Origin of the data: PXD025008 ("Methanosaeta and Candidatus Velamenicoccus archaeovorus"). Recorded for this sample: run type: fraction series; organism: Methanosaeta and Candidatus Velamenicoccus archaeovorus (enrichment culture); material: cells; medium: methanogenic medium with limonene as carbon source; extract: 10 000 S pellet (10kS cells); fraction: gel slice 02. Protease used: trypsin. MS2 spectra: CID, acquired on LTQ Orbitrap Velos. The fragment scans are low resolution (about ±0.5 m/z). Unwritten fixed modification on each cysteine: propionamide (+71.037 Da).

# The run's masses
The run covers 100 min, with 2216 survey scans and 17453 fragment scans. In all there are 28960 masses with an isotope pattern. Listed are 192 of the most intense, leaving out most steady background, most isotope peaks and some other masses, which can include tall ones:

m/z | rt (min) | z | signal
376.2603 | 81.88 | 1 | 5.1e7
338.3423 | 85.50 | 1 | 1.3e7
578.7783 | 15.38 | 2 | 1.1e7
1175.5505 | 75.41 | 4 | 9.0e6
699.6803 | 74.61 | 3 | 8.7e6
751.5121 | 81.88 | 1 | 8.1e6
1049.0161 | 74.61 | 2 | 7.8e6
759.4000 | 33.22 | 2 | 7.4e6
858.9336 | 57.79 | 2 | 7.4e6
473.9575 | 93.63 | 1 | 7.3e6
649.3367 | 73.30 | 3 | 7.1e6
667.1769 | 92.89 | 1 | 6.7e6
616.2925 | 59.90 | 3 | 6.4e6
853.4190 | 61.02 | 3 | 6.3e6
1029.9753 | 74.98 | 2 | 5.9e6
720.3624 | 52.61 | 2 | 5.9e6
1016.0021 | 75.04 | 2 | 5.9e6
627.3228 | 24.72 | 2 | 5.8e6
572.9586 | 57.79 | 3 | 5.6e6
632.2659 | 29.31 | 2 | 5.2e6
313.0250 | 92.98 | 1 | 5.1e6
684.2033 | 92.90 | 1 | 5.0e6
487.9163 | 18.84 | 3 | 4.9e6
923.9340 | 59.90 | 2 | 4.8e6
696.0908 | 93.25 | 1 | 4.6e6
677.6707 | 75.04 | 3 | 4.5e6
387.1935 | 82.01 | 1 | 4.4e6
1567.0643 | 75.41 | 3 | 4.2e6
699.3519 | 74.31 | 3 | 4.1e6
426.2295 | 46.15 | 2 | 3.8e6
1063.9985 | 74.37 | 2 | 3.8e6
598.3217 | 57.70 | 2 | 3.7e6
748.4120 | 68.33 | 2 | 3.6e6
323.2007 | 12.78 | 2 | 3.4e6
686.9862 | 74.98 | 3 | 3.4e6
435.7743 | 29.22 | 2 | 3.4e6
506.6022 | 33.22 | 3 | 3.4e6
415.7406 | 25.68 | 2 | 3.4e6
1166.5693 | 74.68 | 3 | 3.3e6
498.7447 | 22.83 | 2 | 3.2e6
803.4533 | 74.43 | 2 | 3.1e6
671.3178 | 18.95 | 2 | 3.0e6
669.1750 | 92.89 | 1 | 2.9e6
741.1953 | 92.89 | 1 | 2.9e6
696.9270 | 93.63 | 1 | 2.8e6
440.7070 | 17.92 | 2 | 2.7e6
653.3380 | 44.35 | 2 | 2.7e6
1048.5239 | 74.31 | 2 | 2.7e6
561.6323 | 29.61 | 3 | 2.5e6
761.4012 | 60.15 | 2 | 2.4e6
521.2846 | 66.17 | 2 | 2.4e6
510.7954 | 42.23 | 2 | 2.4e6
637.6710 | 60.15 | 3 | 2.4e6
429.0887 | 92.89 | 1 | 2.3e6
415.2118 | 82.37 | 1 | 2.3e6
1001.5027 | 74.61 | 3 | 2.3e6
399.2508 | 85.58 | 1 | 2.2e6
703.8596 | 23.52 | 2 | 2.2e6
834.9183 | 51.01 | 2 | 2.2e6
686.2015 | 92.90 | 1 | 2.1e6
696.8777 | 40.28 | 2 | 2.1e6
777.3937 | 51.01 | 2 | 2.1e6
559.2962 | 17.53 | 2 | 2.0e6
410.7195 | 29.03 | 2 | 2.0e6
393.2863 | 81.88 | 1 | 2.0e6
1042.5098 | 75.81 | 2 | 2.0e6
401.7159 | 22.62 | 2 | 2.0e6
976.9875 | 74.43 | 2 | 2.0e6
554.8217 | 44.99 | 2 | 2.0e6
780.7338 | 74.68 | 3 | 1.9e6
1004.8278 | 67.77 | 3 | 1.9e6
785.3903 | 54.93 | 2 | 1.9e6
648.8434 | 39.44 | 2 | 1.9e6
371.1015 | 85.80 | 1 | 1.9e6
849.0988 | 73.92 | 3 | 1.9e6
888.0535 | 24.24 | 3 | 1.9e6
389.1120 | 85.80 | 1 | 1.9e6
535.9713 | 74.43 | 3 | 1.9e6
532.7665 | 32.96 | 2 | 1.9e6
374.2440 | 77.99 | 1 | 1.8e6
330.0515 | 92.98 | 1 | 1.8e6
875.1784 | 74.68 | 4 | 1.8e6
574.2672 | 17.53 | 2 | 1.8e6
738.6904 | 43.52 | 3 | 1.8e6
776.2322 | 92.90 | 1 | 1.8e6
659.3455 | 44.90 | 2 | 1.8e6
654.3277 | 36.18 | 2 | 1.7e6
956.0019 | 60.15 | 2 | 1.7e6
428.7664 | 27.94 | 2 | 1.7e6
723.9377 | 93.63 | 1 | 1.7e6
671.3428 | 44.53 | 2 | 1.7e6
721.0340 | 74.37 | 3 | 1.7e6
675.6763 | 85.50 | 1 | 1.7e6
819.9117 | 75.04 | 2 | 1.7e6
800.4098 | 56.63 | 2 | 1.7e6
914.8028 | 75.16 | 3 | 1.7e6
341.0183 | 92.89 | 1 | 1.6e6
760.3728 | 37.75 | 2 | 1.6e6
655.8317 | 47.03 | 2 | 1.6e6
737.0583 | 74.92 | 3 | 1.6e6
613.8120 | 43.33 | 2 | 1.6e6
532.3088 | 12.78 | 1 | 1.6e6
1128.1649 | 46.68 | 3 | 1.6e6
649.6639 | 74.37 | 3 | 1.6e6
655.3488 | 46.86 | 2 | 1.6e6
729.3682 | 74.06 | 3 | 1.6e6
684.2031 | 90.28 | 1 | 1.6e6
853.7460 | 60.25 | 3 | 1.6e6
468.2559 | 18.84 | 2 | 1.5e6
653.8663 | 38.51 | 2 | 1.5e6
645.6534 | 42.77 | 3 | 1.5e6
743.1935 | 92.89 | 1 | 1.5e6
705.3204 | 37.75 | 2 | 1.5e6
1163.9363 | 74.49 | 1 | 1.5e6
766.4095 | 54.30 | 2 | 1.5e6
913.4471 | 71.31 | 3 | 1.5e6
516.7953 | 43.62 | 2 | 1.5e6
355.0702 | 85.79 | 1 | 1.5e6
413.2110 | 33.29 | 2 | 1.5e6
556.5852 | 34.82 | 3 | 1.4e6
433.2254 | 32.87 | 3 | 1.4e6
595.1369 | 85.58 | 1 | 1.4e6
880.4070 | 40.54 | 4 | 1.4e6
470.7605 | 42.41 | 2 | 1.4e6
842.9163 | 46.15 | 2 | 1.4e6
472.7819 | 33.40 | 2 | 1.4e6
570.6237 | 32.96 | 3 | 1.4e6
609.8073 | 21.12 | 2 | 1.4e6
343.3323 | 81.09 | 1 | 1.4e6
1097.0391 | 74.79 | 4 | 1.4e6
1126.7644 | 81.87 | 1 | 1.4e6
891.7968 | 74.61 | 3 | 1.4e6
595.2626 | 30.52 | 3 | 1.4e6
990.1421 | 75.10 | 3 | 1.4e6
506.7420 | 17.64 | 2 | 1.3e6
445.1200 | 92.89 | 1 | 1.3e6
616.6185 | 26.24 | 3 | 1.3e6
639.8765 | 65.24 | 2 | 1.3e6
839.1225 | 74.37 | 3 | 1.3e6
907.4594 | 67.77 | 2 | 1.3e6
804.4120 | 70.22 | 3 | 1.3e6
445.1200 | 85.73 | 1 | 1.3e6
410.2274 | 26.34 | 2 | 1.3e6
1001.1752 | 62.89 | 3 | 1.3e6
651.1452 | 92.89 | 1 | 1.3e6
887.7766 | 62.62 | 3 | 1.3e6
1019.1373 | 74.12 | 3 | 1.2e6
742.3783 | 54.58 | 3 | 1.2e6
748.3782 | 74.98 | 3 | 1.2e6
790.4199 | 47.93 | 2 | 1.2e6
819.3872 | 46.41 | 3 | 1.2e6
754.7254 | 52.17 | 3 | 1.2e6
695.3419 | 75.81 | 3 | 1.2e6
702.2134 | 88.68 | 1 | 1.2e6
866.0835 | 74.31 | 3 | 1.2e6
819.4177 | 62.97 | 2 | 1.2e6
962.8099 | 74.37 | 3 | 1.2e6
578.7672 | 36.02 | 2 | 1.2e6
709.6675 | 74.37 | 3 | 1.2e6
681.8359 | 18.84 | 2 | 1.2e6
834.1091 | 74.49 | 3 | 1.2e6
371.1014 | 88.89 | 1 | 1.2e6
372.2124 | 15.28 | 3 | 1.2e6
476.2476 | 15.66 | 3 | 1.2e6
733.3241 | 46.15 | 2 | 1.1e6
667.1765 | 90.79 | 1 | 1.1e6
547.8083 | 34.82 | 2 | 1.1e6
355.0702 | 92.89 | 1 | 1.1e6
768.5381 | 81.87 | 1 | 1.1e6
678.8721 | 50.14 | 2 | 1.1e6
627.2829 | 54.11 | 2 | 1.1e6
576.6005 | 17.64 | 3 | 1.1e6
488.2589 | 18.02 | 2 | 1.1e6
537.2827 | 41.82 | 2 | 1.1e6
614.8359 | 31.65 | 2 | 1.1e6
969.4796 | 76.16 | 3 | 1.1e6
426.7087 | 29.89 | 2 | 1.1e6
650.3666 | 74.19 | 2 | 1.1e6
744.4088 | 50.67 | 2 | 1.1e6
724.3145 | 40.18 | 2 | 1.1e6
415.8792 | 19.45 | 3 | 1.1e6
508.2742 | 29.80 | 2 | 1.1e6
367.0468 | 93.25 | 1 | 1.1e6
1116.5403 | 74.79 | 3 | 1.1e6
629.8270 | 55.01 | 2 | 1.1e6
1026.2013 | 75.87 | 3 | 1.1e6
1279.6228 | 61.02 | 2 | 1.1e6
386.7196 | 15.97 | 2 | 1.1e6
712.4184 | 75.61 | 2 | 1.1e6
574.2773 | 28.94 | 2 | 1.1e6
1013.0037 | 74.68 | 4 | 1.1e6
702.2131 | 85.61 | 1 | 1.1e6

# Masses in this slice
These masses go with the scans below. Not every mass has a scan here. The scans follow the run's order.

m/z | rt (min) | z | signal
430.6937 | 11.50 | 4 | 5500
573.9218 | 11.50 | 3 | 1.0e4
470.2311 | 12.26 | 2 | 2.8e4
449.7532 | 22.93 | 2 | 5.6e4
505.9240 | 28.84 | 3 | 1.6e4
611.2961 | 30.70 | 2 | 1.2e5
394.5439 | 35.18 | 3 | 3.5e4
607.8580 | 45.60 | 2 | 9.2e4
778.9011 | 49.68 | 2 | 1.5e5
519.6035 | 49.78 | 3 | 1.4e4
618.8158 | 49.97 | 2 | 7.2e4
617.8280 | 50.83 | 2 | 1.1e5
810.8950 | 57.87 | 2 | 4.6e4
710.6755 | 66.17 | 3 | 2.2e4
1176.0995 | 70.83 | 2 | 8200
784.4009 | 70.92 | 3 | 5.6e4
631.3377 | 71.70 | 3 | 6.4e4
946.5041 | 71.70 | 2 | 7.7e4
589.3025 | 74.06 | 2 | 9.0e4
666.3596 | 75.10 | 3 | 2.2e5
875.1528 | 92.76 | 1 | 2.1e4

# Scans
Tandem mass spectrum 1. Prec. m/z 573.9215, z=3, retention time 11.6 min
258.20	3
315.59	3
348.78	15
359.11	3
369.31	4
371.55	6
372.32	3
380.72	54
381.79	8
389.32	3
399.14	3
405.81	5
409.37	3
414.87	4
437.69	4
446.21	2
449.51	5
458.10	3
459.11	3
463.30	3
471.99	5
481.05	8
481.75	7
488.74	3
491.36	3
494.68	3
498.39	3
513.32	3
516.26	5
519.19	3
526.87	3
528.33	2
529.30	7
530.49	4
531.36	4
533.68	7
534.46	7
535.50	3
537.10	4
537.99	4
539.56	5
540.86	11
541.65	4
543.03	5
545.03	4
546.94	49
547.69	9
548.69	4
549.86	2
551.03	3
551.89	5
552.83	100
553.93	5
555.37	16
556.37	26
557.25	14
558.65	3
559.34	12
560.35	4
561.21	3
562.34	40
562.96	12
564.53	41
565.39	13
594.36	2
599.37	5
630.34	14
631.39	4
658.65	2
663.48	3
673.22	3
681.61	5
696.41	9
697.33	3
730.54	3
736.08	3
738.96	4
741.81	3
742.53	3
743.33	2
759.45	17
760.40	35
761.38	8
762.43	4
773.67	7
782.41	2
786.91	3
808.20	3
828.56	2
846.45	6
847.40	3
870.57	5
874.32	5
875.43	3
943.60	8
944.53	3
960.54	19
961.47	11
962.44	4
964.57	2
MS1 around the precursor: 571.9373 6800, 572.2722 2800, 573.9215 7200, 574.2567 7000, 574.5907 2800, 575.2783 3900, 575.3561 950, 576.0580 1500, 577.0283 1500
Putative peptide: RSDSLAESNPM(ox)M(ox)GHR
Confidence: confident
Labelled peaks:
* 369.31 = y3
* 516.26 = y4
* 760.40 = y6
* 446.21 = b4
* 559.34 = b5
* 630.34 = b6
* 759.45 = b7
* 846.45 = b8
* 960.54 = b9
* 560.35 = b5 isotope
* 631.39 = b6 isotope
* 761.38 = y6 isotope
* 847.40 = b8 isotope

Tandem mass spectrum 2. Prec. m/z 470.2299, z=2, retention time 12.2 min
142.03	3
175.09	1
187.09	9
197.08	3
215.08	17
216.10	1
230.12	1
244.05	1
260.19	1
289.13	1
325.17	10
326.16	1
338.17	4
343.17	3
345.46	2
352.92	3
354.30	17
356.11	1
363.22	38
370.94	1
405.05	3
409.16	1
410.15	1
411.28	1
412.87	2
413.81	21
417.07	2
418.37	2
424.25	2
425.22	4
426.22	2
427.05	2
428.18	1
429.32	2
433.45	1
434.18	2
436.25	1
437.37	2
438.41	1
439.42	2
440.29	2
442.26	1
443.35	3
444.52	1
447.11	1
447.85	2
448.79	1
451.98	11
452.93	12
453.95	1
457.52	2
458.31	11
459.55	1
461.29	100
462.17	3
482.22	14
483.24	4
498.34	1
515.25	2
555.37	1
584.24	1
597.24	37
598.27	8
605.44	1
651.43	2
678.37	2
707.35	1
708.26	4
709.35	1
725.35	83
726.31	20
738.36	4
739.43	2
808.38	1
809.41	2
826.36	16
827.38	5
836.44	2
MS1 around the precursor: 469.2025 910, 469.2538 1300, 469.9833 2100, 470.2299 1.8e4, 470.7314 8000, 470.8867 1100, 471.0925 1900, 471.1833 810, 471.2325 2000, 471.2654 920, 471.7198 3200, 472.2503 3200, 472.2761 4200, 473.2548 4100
Putative peptide: ITQDGSYR
Confidence: confident
Labelled peaks:
* 338.17 = y2
* 425.22 = y3
* 482.22 = y4
* 597.24 = y5
* 725.35 = y6
* 363.22 = y6 2+
* 826.36 = y7
* 413.81 = y7 2+
* 215.08 = b2
* 343.17 = b3
* 458.31 = b4
* 708.26 = y6-NH3
* 354.30 = y6-H2O 2+
* 197.08 = b2-H2O
* 325.17 = b3-H2O
* 187.09 = a2
* 461.29 = parent-H2O 2+
* 483.24 = y4 isotope
* 598.27 = y5 isotope
* 709.35 = y6-NH3 isotope
* 726.31 = y6 isotope
* 827.38 = y7 isotope

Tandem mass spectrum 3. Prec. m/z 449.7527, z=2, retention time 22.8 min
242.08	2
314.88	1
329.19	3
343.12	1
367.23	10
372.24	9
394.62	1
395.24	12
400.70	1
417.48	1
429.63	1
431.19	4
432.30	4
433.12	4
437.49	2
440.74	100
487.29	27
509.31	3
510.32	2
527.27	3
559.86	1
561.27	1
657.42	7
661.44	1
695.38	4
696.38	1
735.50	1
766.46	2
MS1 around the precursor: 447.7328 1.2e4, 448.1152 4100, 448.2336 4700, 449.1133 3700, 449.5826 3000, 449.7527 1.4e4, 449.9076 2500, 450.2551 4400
Putative peptide: QLGIDPQK
Confidence: probable
Labelled peaks:
* 372.24 = y3
* 487.29 = y4
* 657.42 = y6
* 329.19 = y6 2+
* 527.27 = b5
* 395.24 = b4-NH3
* 509.31 = b5-H2O
* 440.74 = parent-H2O 2+

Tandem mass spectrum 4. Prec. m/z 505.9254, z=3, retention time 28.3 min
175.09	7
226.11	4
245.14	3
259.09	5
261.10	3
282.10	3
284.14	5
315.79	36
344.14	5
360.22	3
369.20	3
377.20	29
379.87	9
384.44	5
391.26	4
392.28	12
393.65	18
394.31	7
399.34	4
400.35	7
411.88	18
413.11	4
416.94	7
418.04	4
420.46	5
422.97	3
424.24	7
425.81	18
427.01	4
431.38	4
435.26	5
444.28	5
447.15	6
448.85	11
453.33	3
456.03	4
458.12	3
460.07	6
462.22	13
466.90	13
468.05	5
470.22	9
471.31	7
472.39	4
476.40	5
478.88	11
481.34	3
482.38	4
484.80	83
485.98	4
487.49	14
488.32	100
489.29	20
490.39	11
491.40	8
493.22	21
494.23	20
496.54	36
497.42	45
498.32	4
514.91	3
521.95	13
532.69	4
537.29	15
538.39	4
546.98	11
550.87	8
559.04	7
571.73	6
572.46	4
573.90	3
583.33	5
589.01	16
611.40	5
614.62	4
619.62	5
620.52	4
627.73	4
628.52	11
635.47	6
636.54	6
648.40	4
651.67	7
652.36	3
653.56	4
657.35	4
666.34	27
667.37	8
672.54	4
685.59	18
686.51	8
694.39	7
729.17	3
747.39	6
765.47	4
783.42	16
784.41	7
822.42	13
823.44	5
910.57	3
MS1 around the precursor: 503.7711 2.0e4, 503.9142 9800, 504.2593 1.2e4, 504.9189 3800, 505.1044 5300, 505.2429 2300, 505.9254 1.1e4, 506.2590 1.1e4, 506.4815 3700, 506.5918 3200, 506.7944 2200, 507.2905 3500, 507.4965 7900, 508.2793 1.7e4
Putative peptide: RKDFM(ox)GVELYNK
Confidence: confident
Labelled peaks:
* 261.10 = y2
* 424.24 = y3
* 537.29 = y4
* 666.34 = y5
* 765.47 = y6
* 822.42 = y7
* 411.88 = y7 2+
* 484.80 = y8 2+
* 400.35 = b3
* 694.39 = b5
* 425.81 = b7 2+
* 546.98 = b9 2+
* 628.52 = b10 2+
* 685.59 = b11 2+
* 538.39 = y4 isotope
* 667.37 = y5 isotope
* 823.44 = y7 isotope

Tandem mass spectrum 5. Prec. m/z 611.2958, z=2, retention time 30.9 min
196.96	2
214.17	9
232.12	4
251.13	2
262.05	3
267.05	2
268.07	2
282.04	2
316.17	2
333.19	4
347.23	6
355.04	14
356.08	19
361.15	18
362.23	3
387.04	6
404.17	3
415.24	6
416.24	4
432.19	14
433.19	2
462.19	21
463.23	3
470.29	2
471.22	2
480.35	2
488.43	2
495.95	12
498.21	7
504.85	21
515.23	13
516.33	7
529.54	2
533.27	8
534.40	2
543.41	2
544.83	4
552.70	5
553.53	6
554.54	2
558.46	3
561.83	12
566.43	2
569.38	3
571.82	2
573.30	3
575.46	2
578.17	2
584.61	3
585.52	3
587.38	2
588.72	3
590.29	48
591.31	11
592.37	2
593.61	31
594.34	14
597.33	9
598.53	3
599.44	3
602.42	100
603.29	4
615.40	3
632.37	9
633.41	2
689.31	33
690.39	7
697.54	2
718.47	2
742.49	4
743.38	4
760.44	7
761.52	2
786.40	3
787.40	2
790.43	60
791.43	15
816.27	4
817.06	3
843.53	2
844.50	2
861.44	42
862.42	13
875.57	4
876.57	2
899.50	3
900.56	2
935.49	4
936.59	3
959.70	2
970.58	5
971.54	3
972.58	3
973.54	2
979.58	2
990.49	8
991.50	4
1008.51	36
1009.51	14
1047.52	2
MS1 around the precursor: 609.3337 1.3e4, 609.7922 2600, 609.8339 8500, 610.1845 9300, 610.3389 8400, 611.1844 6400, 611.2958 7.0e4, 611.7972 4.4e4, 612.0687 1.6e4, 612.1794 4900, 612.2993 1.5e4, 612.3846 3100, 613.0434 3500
Putative peptide: VNFATVQDDGR
Confidence: confident
Labelled peaks:
* 232.12 = y2
* 347.23 = y3
* 462.19 = y4
* 590.29 = y5
* 689.31 = y6
* 790.43 = y7
* 861.44 = y8
* 1008.51 = y9
* 504.85 = y9 2+
* 561.83 = y10 2+
* 214.17 = b2
* 361.15 = b3
* 432.19 = b4
* 533.27 = b5
* 632.37 = b6
* 760.44 = b7
* 875.57 = b8
* 990.49 = b9
* 1047.52 = b10
* 573.30 = y5-NH3
* 495.95 = y9-H2O 2+
* 415.24 = b4-NH3
* 515.23 = b5-H2O
* 615.40 = b6-NH3
* 742.49 = b7-H2O
* 333.19 = a3
* 404.17 = a4
* 602.42 = parent-H2O 2+
* 362.23 = b3 isotope
* 433.19 = b4 isotope
* 463.23 = y4 isotope
* 534.40 = b5 isotope
* 591.31 = y5 isotope
* 633.41 = b6 isotope
* 690.39 = y6 isotope
* 761.52 = b7 isotope
* 791.43 = y7 isotope
* 862.42 = y8 isotope
* 876.57 = b8 isotope
* 1009.51 = y9 isotope

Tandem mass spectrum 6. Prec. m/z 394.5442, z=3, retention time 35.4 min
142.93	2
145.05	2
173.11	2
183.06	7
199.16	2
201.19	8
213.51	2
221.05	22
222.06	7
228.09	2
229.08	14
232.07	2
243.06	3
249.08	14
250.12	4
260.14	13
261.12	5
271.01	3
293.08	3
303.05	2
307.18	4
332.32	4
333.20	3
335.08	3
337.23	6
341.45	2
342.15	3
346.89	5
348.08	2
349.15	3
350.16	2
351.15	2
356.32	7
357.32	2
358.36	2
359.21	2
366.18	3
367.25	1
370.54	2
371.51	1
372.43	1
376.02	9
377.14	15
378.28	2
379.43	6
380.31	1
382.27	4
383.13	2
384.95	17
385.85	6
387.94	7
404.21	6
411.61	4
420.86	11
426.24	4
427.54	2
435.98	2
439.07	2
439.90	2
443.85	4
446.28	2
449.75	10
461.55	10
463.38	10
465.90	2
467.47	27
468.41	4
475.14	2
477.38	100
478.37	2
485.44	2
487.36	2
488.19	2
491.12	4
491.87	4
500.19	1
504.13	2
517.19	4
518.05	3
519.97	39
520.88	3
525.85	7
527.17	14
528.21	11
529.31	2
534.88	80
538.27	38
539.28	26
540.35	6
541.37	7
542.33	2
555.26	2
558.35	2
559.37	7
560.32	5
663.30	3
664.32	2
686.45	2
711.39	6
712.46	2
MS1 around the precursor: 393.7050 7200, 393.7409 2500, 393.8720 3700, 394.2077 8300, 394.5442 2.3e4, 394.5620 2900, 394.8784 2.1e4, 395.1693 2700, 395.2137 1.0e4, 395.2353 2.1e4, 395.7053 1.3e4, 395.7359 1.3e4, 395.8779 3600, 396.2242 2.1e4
Putative peptide: LDIEGIDAAHK
Confidence: confident
Labelled peaks:
* 426.24 = y4
* 541.37 = y5
* 711.39 = y7
* 420.86 = y8 2+
* 477.38 = y9 2+
* 534.88 = y10 2+
* 229.08 = b2
* 342.15 = b3
* 449.75 = b9 2+
* 542.33 = y5 isotope
* 712.46 = y7 isotope

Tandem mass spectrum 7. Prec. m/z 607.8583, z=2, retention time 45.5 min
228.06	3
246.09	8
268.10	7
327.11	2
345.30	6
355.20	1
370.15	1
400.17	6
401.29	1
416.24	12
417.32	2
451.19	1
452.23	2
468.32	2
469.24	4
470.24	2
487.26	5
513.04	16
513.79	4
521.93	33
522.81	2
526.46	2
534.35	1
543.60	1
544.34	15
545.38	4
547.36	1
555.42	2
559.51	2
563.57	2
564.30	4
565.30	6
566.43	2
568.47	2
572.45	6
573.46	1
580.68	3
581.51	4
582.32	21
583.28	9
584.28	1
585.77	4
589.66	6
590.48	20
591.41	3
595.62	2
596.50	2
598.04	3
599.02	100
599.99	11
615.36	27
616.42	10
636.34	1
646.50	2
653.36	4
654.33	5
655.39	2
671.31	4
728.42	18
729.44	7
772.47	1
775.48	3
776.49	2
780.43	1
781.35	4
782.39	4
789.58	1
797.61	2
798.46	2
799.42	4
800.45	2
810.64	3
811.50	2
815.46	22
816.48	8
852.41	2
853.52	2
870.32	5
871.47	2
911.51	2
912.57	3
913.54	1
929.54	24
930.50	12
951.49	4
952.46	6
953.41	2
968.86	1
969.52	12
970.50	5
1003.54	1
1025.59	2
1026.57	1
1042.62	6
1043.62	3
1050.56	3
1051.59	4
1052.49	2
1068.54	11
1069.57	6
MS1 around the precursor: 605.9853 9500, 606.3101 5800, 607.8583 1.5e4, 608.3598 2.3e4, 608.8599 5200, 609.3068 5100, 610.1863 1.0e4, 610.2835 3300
Putative peptide: ATLNSLAQAVVK
Confidence: confident
Labelled peaks:
* 246.09 = y2
* 345.30 = y3
* 416.24 = y4
* 544.34 = y5
* 615.36 = y6
* 728.42 = y7
* 815.46 = y8
* 929.54 = y9
* 1042.62 = y10
* 521.93 = y10 2+
* 400.17 = b4
* 487.26 = b5
* 671.31 = b7
* 799.42 = b8
* 969.52 = b10
* 1068.54 = b11
* 798.46 = y8-NH3
* 912.57 = y9-NH3
* 268.10 = b3-H2O
* 469.24 = b5-H2O
* 582.32 = b6-H2O
* 653.36 = b7-H2O
* 654.33 = b7-NH3
* 781.35 = b8-H2O
* 782.39 = b8-NH3
* 951.49 = b10-H2O
* 952.46 = b10-NH3
* 1050.56 = b11-H2O
* 1051.59 = b11-NH3
* 599.02 = parent-H2O 2+
* 401.29 = b4 isotope
* 417.32 = y4 isotope
* 545.38 = y5 isotope
* 616.42 = y6 isotope
* 655.39 = b7-NH3 isotope
* 729.44 = y7 isotope
* 800.45 = b8 isotope
* 816.48 = y8 isotope
* 913.54 = y9-NH3 isotope
* 930.50 = y9 isotope
* 953.41 = b10-NH3 isotope
* 970.50 = b10 isotope
* 1043.62 = y10 isotope
* 1052.49 = b11-NH3 isotope
* 1069.57 = b11 isotope

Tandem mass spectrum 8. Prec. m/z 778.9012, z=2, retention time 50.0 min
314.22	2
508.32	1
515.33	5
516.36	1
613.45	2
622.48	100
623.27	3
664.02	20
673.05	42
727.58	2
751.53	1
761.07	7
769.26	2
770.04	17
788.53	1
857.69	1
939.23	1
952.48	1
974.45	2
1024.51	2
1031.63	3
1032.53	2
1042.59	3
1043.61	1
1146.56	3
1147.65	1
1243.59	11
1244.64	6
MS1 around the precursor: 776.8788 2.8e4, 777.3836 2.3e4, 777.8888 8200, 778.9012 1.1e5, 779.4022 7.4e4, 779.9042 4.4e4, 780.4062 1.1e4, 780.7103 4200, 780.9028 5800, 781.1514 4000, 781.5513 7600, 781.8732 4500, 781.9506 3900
Putative peptide: VLTPN(deam)GGESWPIGTK
Confidence: confident
Labelled peaks:
* 515.33 = y5
* 1031.63 = y10
* 1146.56 = y11
* 1243.59 = y12
* 622.48 = y12 2+
* 673.05 = y13 2+
* 314.22 = b3
* 1042.59 = b10
* 613.45 = y12-H2O 2+
* 664.02 = y13-H2O 2+
* 1024.51 = b10-H2O
* 770.04 = parent-H2O 2+
* 516.36 = y5 isotope
* 1032.53 = y10 isotope
* 1043.61 = b10 isotope
* 1147.65 = y11 isotope
* 1244.64 = y12 isotope

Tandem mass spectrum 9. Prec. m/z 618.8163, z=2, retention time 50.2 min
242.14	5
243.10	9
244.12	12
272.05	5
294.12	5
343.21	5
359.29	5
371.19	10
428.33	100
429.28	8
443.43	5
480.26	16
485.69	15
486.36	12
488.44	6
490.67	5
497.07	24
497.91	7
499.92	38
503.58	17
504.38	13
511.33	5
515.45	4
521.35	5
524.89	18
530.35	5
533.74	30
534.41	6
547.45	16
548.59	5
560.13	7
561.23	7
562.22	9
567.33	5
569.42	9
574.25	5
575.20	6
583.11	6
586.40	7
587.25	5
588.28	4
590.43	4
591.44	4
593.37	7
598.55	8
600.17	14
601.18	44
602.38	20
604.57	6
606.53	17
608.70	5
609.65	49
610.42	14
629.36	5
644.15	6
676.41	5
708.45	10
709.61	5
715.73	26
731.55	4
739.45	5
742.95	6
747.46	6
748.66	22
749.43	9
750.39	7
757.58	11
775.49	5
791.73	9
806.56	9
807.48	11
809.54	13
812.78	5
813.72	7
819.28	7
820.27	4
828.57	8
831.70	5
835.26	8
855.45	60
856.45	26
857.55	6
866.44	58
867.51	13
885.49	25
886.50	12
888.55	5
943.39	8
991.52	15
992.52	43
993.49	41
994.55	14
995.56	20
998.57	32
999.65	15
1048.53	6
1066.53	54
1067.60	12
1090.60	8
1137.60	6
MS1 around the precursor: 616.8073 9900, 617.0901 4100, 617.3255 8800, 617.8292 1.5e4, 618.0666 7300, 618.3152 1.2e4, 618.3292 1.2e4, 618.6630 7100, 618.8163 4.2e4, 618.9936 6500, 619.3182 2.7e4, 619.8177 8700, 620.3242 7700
Putative peptide: VAAEGTDIWFK
Confidence: confident
Labelled peaks:
* 294.12 = y2
* 480.26 = y3
* 593.37 = y4
* 708.45 = y5
* 809.54 = y6
* 866.44 = y7
* 995.56 = y8
* 1066.53 = y9
* 533.74 = y9 2+
* 1137.60 = y10
* 569.42 = y10 2+
* 242.14 = b3
* 371.19 = b4
* 428.33 = b5
* 943.39 = b9
* 1090.60 = b10
* 1048.53 = y9-H2O
* 511.33 = b6-H2O
* 739.45 = b8-H2O
* 343.21 = a4
* 609.65 = parent-H2O 2+
* 429.28 = b5 isotope
* 709.61 = y5 isotope
* 867.51 = y7 isotope
* 1067.60 = y9 isotope

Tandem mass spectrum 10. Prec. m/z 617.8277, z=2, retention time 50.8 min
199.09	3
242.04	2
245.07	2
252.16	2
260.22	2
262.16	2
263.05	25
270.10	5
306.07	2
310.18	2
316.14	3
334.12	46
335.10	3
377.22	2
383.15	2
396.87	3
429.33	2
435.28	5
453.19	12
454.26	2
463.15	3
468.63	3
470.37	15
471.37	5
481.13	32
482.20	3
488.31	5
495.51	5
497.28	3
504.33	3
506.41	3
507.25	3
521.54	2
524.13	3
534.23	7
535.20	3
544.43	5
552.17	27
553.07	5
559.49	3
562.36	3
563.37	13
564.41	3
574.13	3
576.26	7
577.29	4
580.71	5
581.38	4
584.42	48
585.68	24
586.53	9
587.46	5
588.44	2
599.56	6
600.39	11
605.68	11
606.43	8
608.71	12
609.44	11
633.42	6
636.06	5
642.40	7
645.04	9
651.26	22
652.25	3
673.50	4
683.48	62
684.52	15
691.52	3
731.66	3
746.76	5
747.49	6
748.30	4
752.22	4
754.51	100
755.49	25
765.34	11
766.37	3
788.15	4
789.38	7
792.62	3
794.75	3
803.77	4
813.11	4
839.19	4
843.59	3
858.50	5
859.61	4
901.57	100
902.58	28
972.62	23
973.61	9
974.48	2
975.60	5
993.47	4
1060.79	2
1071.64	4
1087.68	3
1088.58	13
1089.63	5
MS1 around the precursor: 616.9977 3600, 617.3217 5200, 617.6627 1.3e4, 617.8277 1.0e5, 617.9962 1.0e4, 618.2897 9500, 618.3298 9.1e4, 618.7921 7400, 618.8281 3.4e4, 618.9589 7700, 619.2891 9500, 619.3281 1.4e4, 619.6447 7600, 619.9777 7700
Putative peptide: M(ox)DAFAVNPLIK
Confidence: confident
Labelled peaks:
* 260.22 = y2
* 470.37 = y4
* 584.42 = y5
* 683.48 = y6
* 754.51 = y7
* 901.57 = y8
* 972.62 = y9
* 1087.68 = y10
* 263.05 = b2
* 334.12 = b3
* 481.13 = b4
* 552.17 = b5
* 651.26 = b6
* 765.34 = b7
* 1088.58 = b10
* 245.07 = b2-H2O
* 316.14 = b3-H2O
* 463.15 = b4-H2O
* 534.23 = b5-H2O
* 306.07 = a3
* 453.19 = a4
* 608.71 = parent-H2O 2+
* 471.37 = y4 isotope
* 482.20 = b4 isotope
* 535.20 = b5-H2O isotope
* 553.07 = b5 isotope
* 652.25 = b6 isotope
* 684.52 = y6 isotope
* 755.49 = y7 isotope
* 766.37 = b7 isotope
* 902.58 = y8 isotope
* 973.61 = y9 isotope
* 1089.63 = b10 isotope

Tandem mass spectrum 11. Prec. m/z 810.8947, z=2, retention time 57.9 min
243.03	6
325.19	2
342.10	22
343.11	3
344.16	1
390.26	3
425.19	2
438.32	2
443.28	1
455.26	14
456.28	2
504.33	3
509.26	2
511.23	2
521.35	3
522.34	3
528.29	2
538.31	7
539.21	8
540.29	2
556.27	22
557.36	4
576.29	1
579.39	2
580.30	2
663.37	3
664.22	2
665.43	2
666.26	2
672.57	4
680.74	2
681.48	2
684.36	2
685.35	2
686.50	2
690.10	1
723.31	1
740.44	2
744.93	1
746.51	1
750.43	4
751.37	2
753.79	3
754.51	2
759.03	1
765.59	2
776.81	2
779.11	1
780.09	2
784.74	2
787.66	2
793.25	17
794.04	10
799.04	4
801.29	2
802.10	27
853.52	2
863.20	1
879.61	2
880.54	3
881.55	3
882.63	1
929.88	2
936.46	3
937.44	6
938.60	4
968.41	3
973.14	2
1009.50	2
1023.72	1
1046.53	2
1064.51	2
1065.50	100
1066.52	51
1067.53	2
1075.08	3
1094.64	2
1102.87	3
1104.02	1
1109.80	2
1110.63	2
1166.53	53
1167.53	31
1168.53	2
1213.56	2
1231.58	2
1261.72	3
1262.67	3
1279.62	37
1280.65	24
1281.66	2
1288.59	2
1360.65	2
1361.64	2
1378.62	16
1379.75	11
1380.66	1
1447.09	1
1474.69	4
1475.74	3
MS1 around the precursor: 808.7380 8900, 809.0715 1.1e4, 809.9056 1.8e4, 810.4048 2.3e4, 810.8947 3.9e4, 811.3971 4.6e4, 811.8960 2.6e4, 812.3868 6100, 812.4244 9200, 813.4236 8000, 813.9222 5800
Putative peptide: NQVLTPSMSSWGWK
Confidence: confident
Labelled peaks:
* 390.26 = y3
* 663.37 = y5
* 750.43 = y6
* 881.55 = y7
* 968.41 = y8
* 1065.50 = y9
* 1166.53 = y10
* 1279.62 = y11
* 1378.62 = y12
* 753.79 = y13 2+
* 243.03 = b2
* 342.10 = b3
* 455.26 = b4
* 556.27 = b5
* 1231.58 = b11
* 1474.69 = b13
* 1261.72 = y11-H2O
* 1360.65 = y12-H2O
* 325.19 = b3-NH3
* 538.31 = b5-H2O
* 539.21 = b5-NH3
* 802.10 = parent-H2O 2+
* 456.28 = b4 isotope
* 540.29 = b5-NH3 isotope
* 557.36 = b5 isotope
* 751.37 = y6 isotope
* 882.63 = y7 isotope
* 1066.52 = y9 isotope
* 1167.53 = y10 isotope
* 1280.65 = y11 isotope
* 1379.75 = y12 isotope
* 1475.74 = b13 isotope

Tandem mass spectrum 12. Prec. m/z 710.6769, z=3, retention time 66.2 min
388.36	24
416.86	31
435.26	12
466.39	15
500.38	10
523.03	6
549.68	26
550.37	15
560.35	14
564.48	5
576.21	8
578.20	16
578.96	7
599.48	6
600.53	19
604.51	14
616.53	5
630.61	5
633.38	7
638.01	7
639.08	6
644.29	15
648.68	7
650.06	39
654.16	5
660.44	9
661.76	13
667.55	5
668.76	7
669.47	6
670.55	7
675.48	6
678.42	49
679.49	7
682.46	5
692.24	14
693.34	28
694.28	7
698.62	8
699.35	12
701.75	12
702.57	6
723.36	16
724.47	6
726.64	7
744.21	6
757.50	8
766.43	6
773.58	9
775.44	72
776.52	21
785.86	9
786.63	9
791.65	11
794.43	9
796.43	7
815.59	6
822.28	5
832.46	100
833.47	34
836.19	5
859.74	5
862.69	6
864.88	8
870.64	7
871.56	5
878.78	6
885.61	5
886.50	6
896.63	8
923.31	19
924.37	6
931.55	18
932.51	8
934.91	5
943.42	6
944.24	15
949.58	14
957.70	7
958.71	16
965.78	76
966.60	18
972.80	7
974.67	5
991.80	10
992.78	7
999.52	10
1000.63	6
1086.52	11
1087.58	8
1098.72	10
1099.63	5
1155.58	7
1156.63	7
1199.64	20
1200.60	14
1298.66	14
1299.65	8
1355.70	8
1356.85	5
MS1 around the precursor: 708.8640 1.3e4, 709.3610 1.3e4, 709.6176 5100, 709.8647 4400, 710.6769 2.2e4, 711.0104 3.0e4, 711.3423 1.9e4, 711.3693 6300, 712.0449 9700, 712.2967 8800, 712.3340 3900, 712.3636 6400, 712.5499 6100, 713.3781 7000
Putative peptide: AEPYVYAEYLVGPENPYR
Confidence: confident
Labelled peaks:
* 435.26 = y3
* 678.42 = y5
* 775.44 = y6
* 388.36 = y6 2+
* 832.46 = y7
* 416.86 = y7 2+
* 931.55 = y8
* 466.39 = y8 2+
* 523.03 = y9 2+
* 604.51 = y10 2+
* 785.86 = y13 2+
* 965.78 = y16 2+
* 560.35 = b5
* 723.36 = b6
* 794.43 = b7
* 1086.52 = b9
* 1199.64 = b10
* 600.53 = b10 2+
* 1298.66 = b11
* 650.06 = b11 2+
* 1355.70 = b12
* 791.65 = b14 2+
* 757.50 = y6-H2O
* 679.49 = y5 isotope
* 724.47 = b6 isotope
* 776.52 = y6 isotope
* 833.47 = y7 isotope
* 932.51 = y8 isotope
* 1087.58 = b9 isotope
* 1200.60 = b10 isotope
* 1299.65 = b11 isotope
* 1356.85 = b12 isotope

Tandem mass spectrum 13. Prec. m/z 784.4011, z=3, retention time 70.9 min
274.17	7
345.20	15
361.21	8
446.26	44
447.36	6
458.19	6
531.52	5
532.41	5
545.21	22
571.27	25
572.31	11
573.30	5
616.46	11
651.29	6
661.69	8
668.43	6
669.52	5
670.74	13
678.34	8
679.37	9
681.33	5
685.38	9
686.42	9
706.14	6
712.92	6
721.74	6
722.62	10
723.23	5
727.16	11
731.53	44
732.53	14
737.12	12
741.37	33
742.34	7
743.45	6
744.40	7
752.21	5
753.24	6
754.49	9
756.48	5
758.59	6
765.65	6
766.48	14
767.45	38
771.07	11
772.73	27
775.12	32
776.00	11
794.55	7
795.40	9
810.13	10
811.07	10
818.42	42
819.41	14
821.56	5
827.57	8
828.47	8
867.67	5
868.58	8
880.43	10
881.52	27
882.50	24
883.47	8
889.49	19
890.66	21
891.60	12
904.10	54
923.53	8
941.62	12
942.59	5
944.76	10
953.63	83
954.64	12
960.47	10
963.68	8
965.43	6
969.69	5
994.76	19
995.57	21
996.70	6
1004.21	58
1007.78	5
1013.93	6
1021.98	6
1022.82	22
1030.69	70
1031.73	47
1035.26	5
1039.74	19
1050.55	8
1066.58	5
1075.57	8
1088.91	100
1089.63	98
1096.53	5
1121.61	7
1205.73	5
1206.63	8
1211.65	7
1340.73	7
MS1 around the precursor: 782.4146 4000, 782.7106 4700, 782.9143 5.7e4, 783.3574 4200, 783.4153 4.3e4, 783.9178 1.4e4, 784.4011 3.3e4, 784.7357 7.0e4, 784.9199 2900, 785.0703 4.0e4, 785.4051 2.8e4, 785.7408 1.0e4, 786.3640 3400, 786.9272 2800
Putative peptide: AAM(ox)PALGLSLFSTDAASDAVTAVR
Confidence: confident
Labelled peaks:
* 274.17 = y2
* 345.20 = y3
* 446.26 = y4
* 545.21 = y5
* 616.46 = y6
* 731.53 = y7
* 818.42 = y8
* 889.49 = y9
* 960.47 = y10
* 1075.57 = y11
* 458.19 = b5
* 571.27 = b6
* 741.37 = b8
* 941.62 = b10
* 767.45 = b16 2+
* 868.58 = b18 2+
* 904.10 = b19 2+
* 953.63 = b20 2+
* 1004.21 = b21 2+
* 1039.74 = b22 2+
* 1088.91 = b23 2+
* 923.53 = b10-H2O
* 1030.69 = b22-H2O 2+
* 447.36 = y4 isotope
* 572.31 = b6 isotope
* 732.53 = y7 isotope
* 742.34 = b8 isotope
* 819.41 = y8 isotope
* 942.59 = b10 isotope

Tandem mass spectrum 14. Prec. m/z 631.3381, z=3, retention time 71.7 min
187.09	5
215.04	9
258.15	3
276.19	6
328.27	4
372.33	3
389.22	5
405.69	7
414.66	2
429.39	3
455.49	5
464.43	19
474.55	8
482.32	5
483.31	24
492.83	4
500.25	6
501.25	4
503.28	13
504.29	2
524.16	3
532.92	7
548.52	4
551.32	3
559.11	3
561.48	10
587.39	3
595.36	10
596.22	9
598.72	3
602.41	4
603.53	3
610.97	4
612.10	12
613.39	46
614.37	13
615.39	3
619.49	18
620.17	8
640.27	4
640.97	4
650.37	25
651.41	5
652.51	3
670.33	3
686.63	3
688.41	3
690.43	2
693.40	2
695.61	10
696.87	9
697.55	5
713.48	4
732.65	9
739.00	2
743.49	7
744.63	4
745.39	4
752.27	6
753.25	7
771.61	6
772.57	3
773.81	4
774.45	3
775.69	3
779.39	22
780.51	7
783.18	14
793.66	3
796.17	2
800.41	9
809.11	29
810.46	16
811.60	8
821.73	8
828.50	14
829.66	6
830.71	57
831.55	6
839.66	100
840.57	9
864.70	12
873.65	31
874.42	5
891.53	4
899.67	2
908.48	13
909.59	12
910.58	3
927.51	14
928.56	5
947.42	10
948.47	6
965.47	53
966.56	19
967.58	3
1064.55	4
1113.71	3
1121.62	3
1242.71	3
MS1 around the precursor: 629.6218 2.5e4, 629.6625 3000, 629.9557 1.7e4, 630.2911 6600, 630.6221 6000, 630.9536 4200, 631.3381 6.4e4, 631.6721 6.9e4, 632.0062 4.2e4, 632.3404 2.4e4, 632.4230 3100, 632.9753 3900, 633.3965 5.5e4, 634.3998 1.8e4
Putative peptide: TILTALGTGVGEEFNLEK
Confidence: confident
Labelled peaks:
* 276.19 = y2
* 389.22 = y3
* 503.28 = y4
* 650.37 = y5
* 779.39 = y6
* 908.48 = y7
* 965.47 = y8
* 1064.55 = y9
* 532.92 = y9 2+
* 1121.62 = y10
* 561.48 = y10 2+
* 612.10 = y11 2+
* 640.27 = y12 2+
* 696.87 = y13 2+
* 732.65 = y14 2+
* 783.18 = y15 2+
* 839.66 = y16 2+
* 215.04 = b2
* 328.27 = b3
* 429.39 = b4
* 500.25 = b5
* 613.39 = b6
* 670.33 = b7
* 771.61 = b8
* 828.50 = b9
* 927.51 = b10
* 464.43 = b10 2+
* 492.83 = b11 2+
* 1113.71 = b12
* 1242.71 = b13
* 695.61 = b14 2+
* 809.11 = b16 2+
* 873.65 = b17 2+
* 258.15 = y2-H2O
* 947.42 = y8-H2O
* 830.71 = y16-H2O 2+
* 482.32 = b5-H2O
* 595.36 = b6-H2O
* 810.46 = b9-H2O
* 864.70 = b17-H2O 2+
* 483.31 = y8 2+ or b5-NH3
* 504.29 = y4 isotope
* 614.37 = b6 isotope
* 651.41 = y5 isotope
* 772.57 = b8 isotope
* 780.51 = y6 isotope
* 811.60 = b9-H2O isotope
* 829.66 = b9 isotope
* 928.56 = b10 isotope
* 966.56 = y8 isotope

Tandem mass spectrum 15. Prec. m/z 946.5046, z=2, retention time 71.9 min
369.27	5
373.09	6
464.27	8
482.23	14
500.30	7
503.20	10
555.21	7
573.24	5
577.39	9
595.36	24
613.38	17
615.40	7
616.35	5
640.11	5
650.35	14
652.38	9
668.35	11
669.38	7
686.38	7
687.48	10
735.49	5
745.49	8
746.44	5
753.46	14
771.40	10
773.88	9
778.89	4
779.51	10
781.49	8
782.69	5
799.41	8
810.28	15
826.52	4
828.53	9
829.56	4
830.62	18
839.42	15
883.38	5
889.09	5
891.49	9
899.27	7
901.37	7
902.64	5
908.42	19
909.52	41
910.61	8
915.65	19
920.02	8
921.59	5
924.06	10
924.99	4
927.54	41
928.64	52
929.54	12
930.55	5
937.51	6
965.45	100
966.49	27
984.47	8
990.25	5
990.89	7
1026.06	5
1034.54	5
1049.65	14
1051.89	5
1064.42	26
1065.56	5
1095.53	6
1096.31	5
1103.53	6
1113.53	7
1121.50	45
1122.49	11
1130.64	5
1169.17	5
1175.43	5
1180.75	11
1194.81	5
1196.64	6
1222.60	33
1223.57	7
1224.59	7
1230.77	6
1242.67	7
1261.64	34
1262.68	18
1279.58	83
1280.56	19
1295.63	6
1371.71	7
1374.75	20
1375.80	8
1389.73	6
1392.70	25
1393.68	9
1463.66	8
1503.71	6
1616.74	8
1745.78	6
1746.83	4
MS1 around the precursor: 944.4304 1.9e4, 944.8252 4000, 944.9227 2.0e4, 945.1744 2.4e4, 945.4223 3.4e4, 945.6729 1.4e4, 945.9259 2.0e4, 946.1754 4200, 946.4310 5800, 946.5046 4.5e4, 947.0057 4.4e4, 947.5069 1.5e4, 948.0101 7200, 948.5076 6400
Same neutral mass as scan 14, in a different charge state and at about the same time. Shared peaks include that scan's y4, y5, y6, y7, y8, y9, y10 and y16 2+.
Putative peptide: TILTALGTGVGEEFNLEK
Confidence: confident
Labelled peaks:
* 503.20 = y4
* 650.35 = y5
* 779.51 = y6
* 908.42 = y7
* 965.45 = y8
* 1064.42 = y9
* 1121.50 = y10
* 1222.60 = y11
* 1279.58 = y12
* 1392.70 = y13
* 1463.66 = y14
* 839.42 = y16 2+
* 500.30 = b5
* 613.38 = b6
* 771.40 = b8
* 828.53 = b9
* 927.54 = b10
* 984.47 = b11
* 1113.53 = b12
* 1242.67 = b13
* 1389.73 = b14
* 1503.71 = b15
* 1616.74 = b16
* 1745.78 = b17
* 891.49 = y7-NH3
* 1103.53 = y10-H2O
* 1261.64 = y12-H2O
* 1374.75 = y13-H2O
* 773.88 = y15-H2O 2+
* 830.62 = y16-H2O 2+
* 482.23 = b5-H2O
* 595.36 = b6-H2O
* 652.38 = b7-H2O
* 753.46 = b8-H2O
* 909.52 = b10-H2O
* 1095.53 = b12-H2O
* 1371.71 = b14-H2O
* 937.51 = parent-H2O 2+
* 829.56 = b9 isotope
* 910.61 = b10-H2O isotope
* 966.49 = y8 isotope
* 1065.56 = y9 isotope
* 1122.49 = y10 isotope
* 1223.57 = y11 isotope
* 1262.68 = y12-H2O isotope
* 1280.56 = y12 isotope
* 1375.80 = y13-H2O isotope
* 1393.68 = y13 isotope
* 1746.83 = b17 isotope

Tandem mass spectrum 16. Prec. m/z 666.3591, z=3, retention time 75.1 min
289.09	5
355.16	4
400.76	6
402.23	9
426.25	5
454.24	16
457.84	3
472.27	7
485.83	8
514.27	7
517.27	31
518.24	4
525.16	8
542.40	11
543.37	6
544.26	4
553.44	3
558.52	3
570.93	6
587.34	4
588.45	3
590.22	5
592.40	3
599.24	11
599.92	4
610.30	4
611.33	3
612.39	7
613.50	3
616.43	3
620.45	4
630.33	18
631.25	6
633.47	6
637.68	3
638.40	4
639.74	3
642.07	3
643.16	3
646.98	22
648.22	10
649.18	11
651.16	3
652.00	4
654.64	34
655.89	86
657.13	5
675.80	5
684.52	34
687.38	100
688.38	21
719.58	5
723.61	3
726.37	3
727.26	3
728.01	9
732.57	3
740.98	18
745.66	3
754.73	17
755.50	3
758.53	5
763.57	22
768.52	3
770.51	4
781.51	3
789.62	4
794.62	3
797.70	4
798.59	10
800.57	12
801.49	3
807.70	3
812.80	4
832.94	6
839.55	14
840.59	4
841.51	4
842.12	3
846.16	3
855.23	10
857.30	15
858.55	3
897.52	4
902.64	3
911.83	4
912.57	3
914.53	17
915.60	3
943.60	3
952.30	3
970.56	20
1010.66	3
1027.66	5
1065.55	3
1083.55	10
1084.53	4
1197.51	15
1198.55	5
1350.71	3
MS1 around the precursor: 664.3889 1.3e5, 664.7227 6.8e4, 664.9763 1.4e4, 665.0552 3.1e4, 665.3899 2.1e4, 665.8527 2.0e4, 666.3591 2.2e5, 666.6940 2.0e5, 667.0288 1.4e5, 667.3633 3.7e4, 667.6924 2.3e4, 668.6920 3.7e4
Putative peptide: EGEGVASQVLLNLGLDLNR
Confidence: confident
Labelled peaks:
* 289.09 = y2
* 402.23 = y3
* 517.27 = y4
* 630.33 = y5
* 687.38 = y6
* 800.57 = y7
* 914.53 = y8
* 1027.66 = y9
* 514.27 = y9 2+
* 570.93 = y10 2+
* 620.45 = y11 2+
* 728.01 = y13 2+
* 763.57 = y14 2+
* 472.27 = b5
* 857.30 = b9
* 970.56 = b10
* 1083.55 = b11
* 542.40 = b11 2+
* 1197.51 = b12
* 599.24 = b12 2+
* 655.89 = b13 2+
* 740.98 = b15 2+
* 798.59 = b16 2+
* 855.23 = b17 2+
* 355.16 = b4-H2O
* 454.24 = b5-H2O
* 1065.55 = b11-H2O
* 646.98 = b13-H2O 2+
* 684.52 = y12 2+ or b14 2+
* 518.24 = y4 isotope
* 631.25 = y5 isotope
* 688.38 = y6 isotope
* 801.49 = y7 isotope
* 915.60 = y8 isotope
* 1084.53 = b11 isotope
* 1198.55 = b12 isotope

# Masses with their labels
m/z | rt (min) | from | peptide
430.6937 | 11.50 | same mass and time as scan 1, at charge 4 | RSDSLAESNPM(ox)M(ox)GHR
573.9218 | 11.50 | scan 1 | RSDSLAESNPM(ox)M(ox)GHR
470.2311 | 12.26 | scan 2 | ITQDGSYR
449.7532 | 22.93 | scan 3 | QLGIDPQK
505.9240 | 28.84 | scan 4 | RKDFM(ox)GVELYNK
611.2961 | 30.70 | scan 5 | VNFATVQDDGR
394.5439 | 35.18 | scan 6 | LDIEGIDAAHK
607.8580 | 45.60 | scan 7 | ATLNSLAQAVVK
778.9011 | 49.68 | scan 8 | VLTPN(deam)GGESWPIGTK
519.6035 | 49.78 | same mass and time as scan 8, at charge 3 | VLTPN(deam)GGESWPIGTK
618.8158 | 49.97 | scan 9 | VAAEGTDIWFK
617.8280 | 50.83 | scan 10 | M(ox)DAFAVNPLIK
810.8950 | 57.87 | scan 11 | NQVLTPSMSSWGWK
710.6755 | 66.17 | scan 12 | AEPYVYAEYLVGPENPYR
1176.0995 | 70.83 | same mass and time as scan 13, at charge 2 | AAM(ox)PALGLSLFSTDAASDAVTAVR
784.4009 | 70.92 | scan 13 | AAM(ox)PALGLSLFSTDAASDAVTAVR
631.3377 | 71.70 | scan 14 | TILTALGTGVGEEFNLEK
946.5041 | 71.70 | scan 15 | TILTALGTGVGEEFNLEK
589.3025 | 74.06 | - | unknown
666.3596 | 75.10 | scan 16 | EGEGVASQVLLNLGLDLNR
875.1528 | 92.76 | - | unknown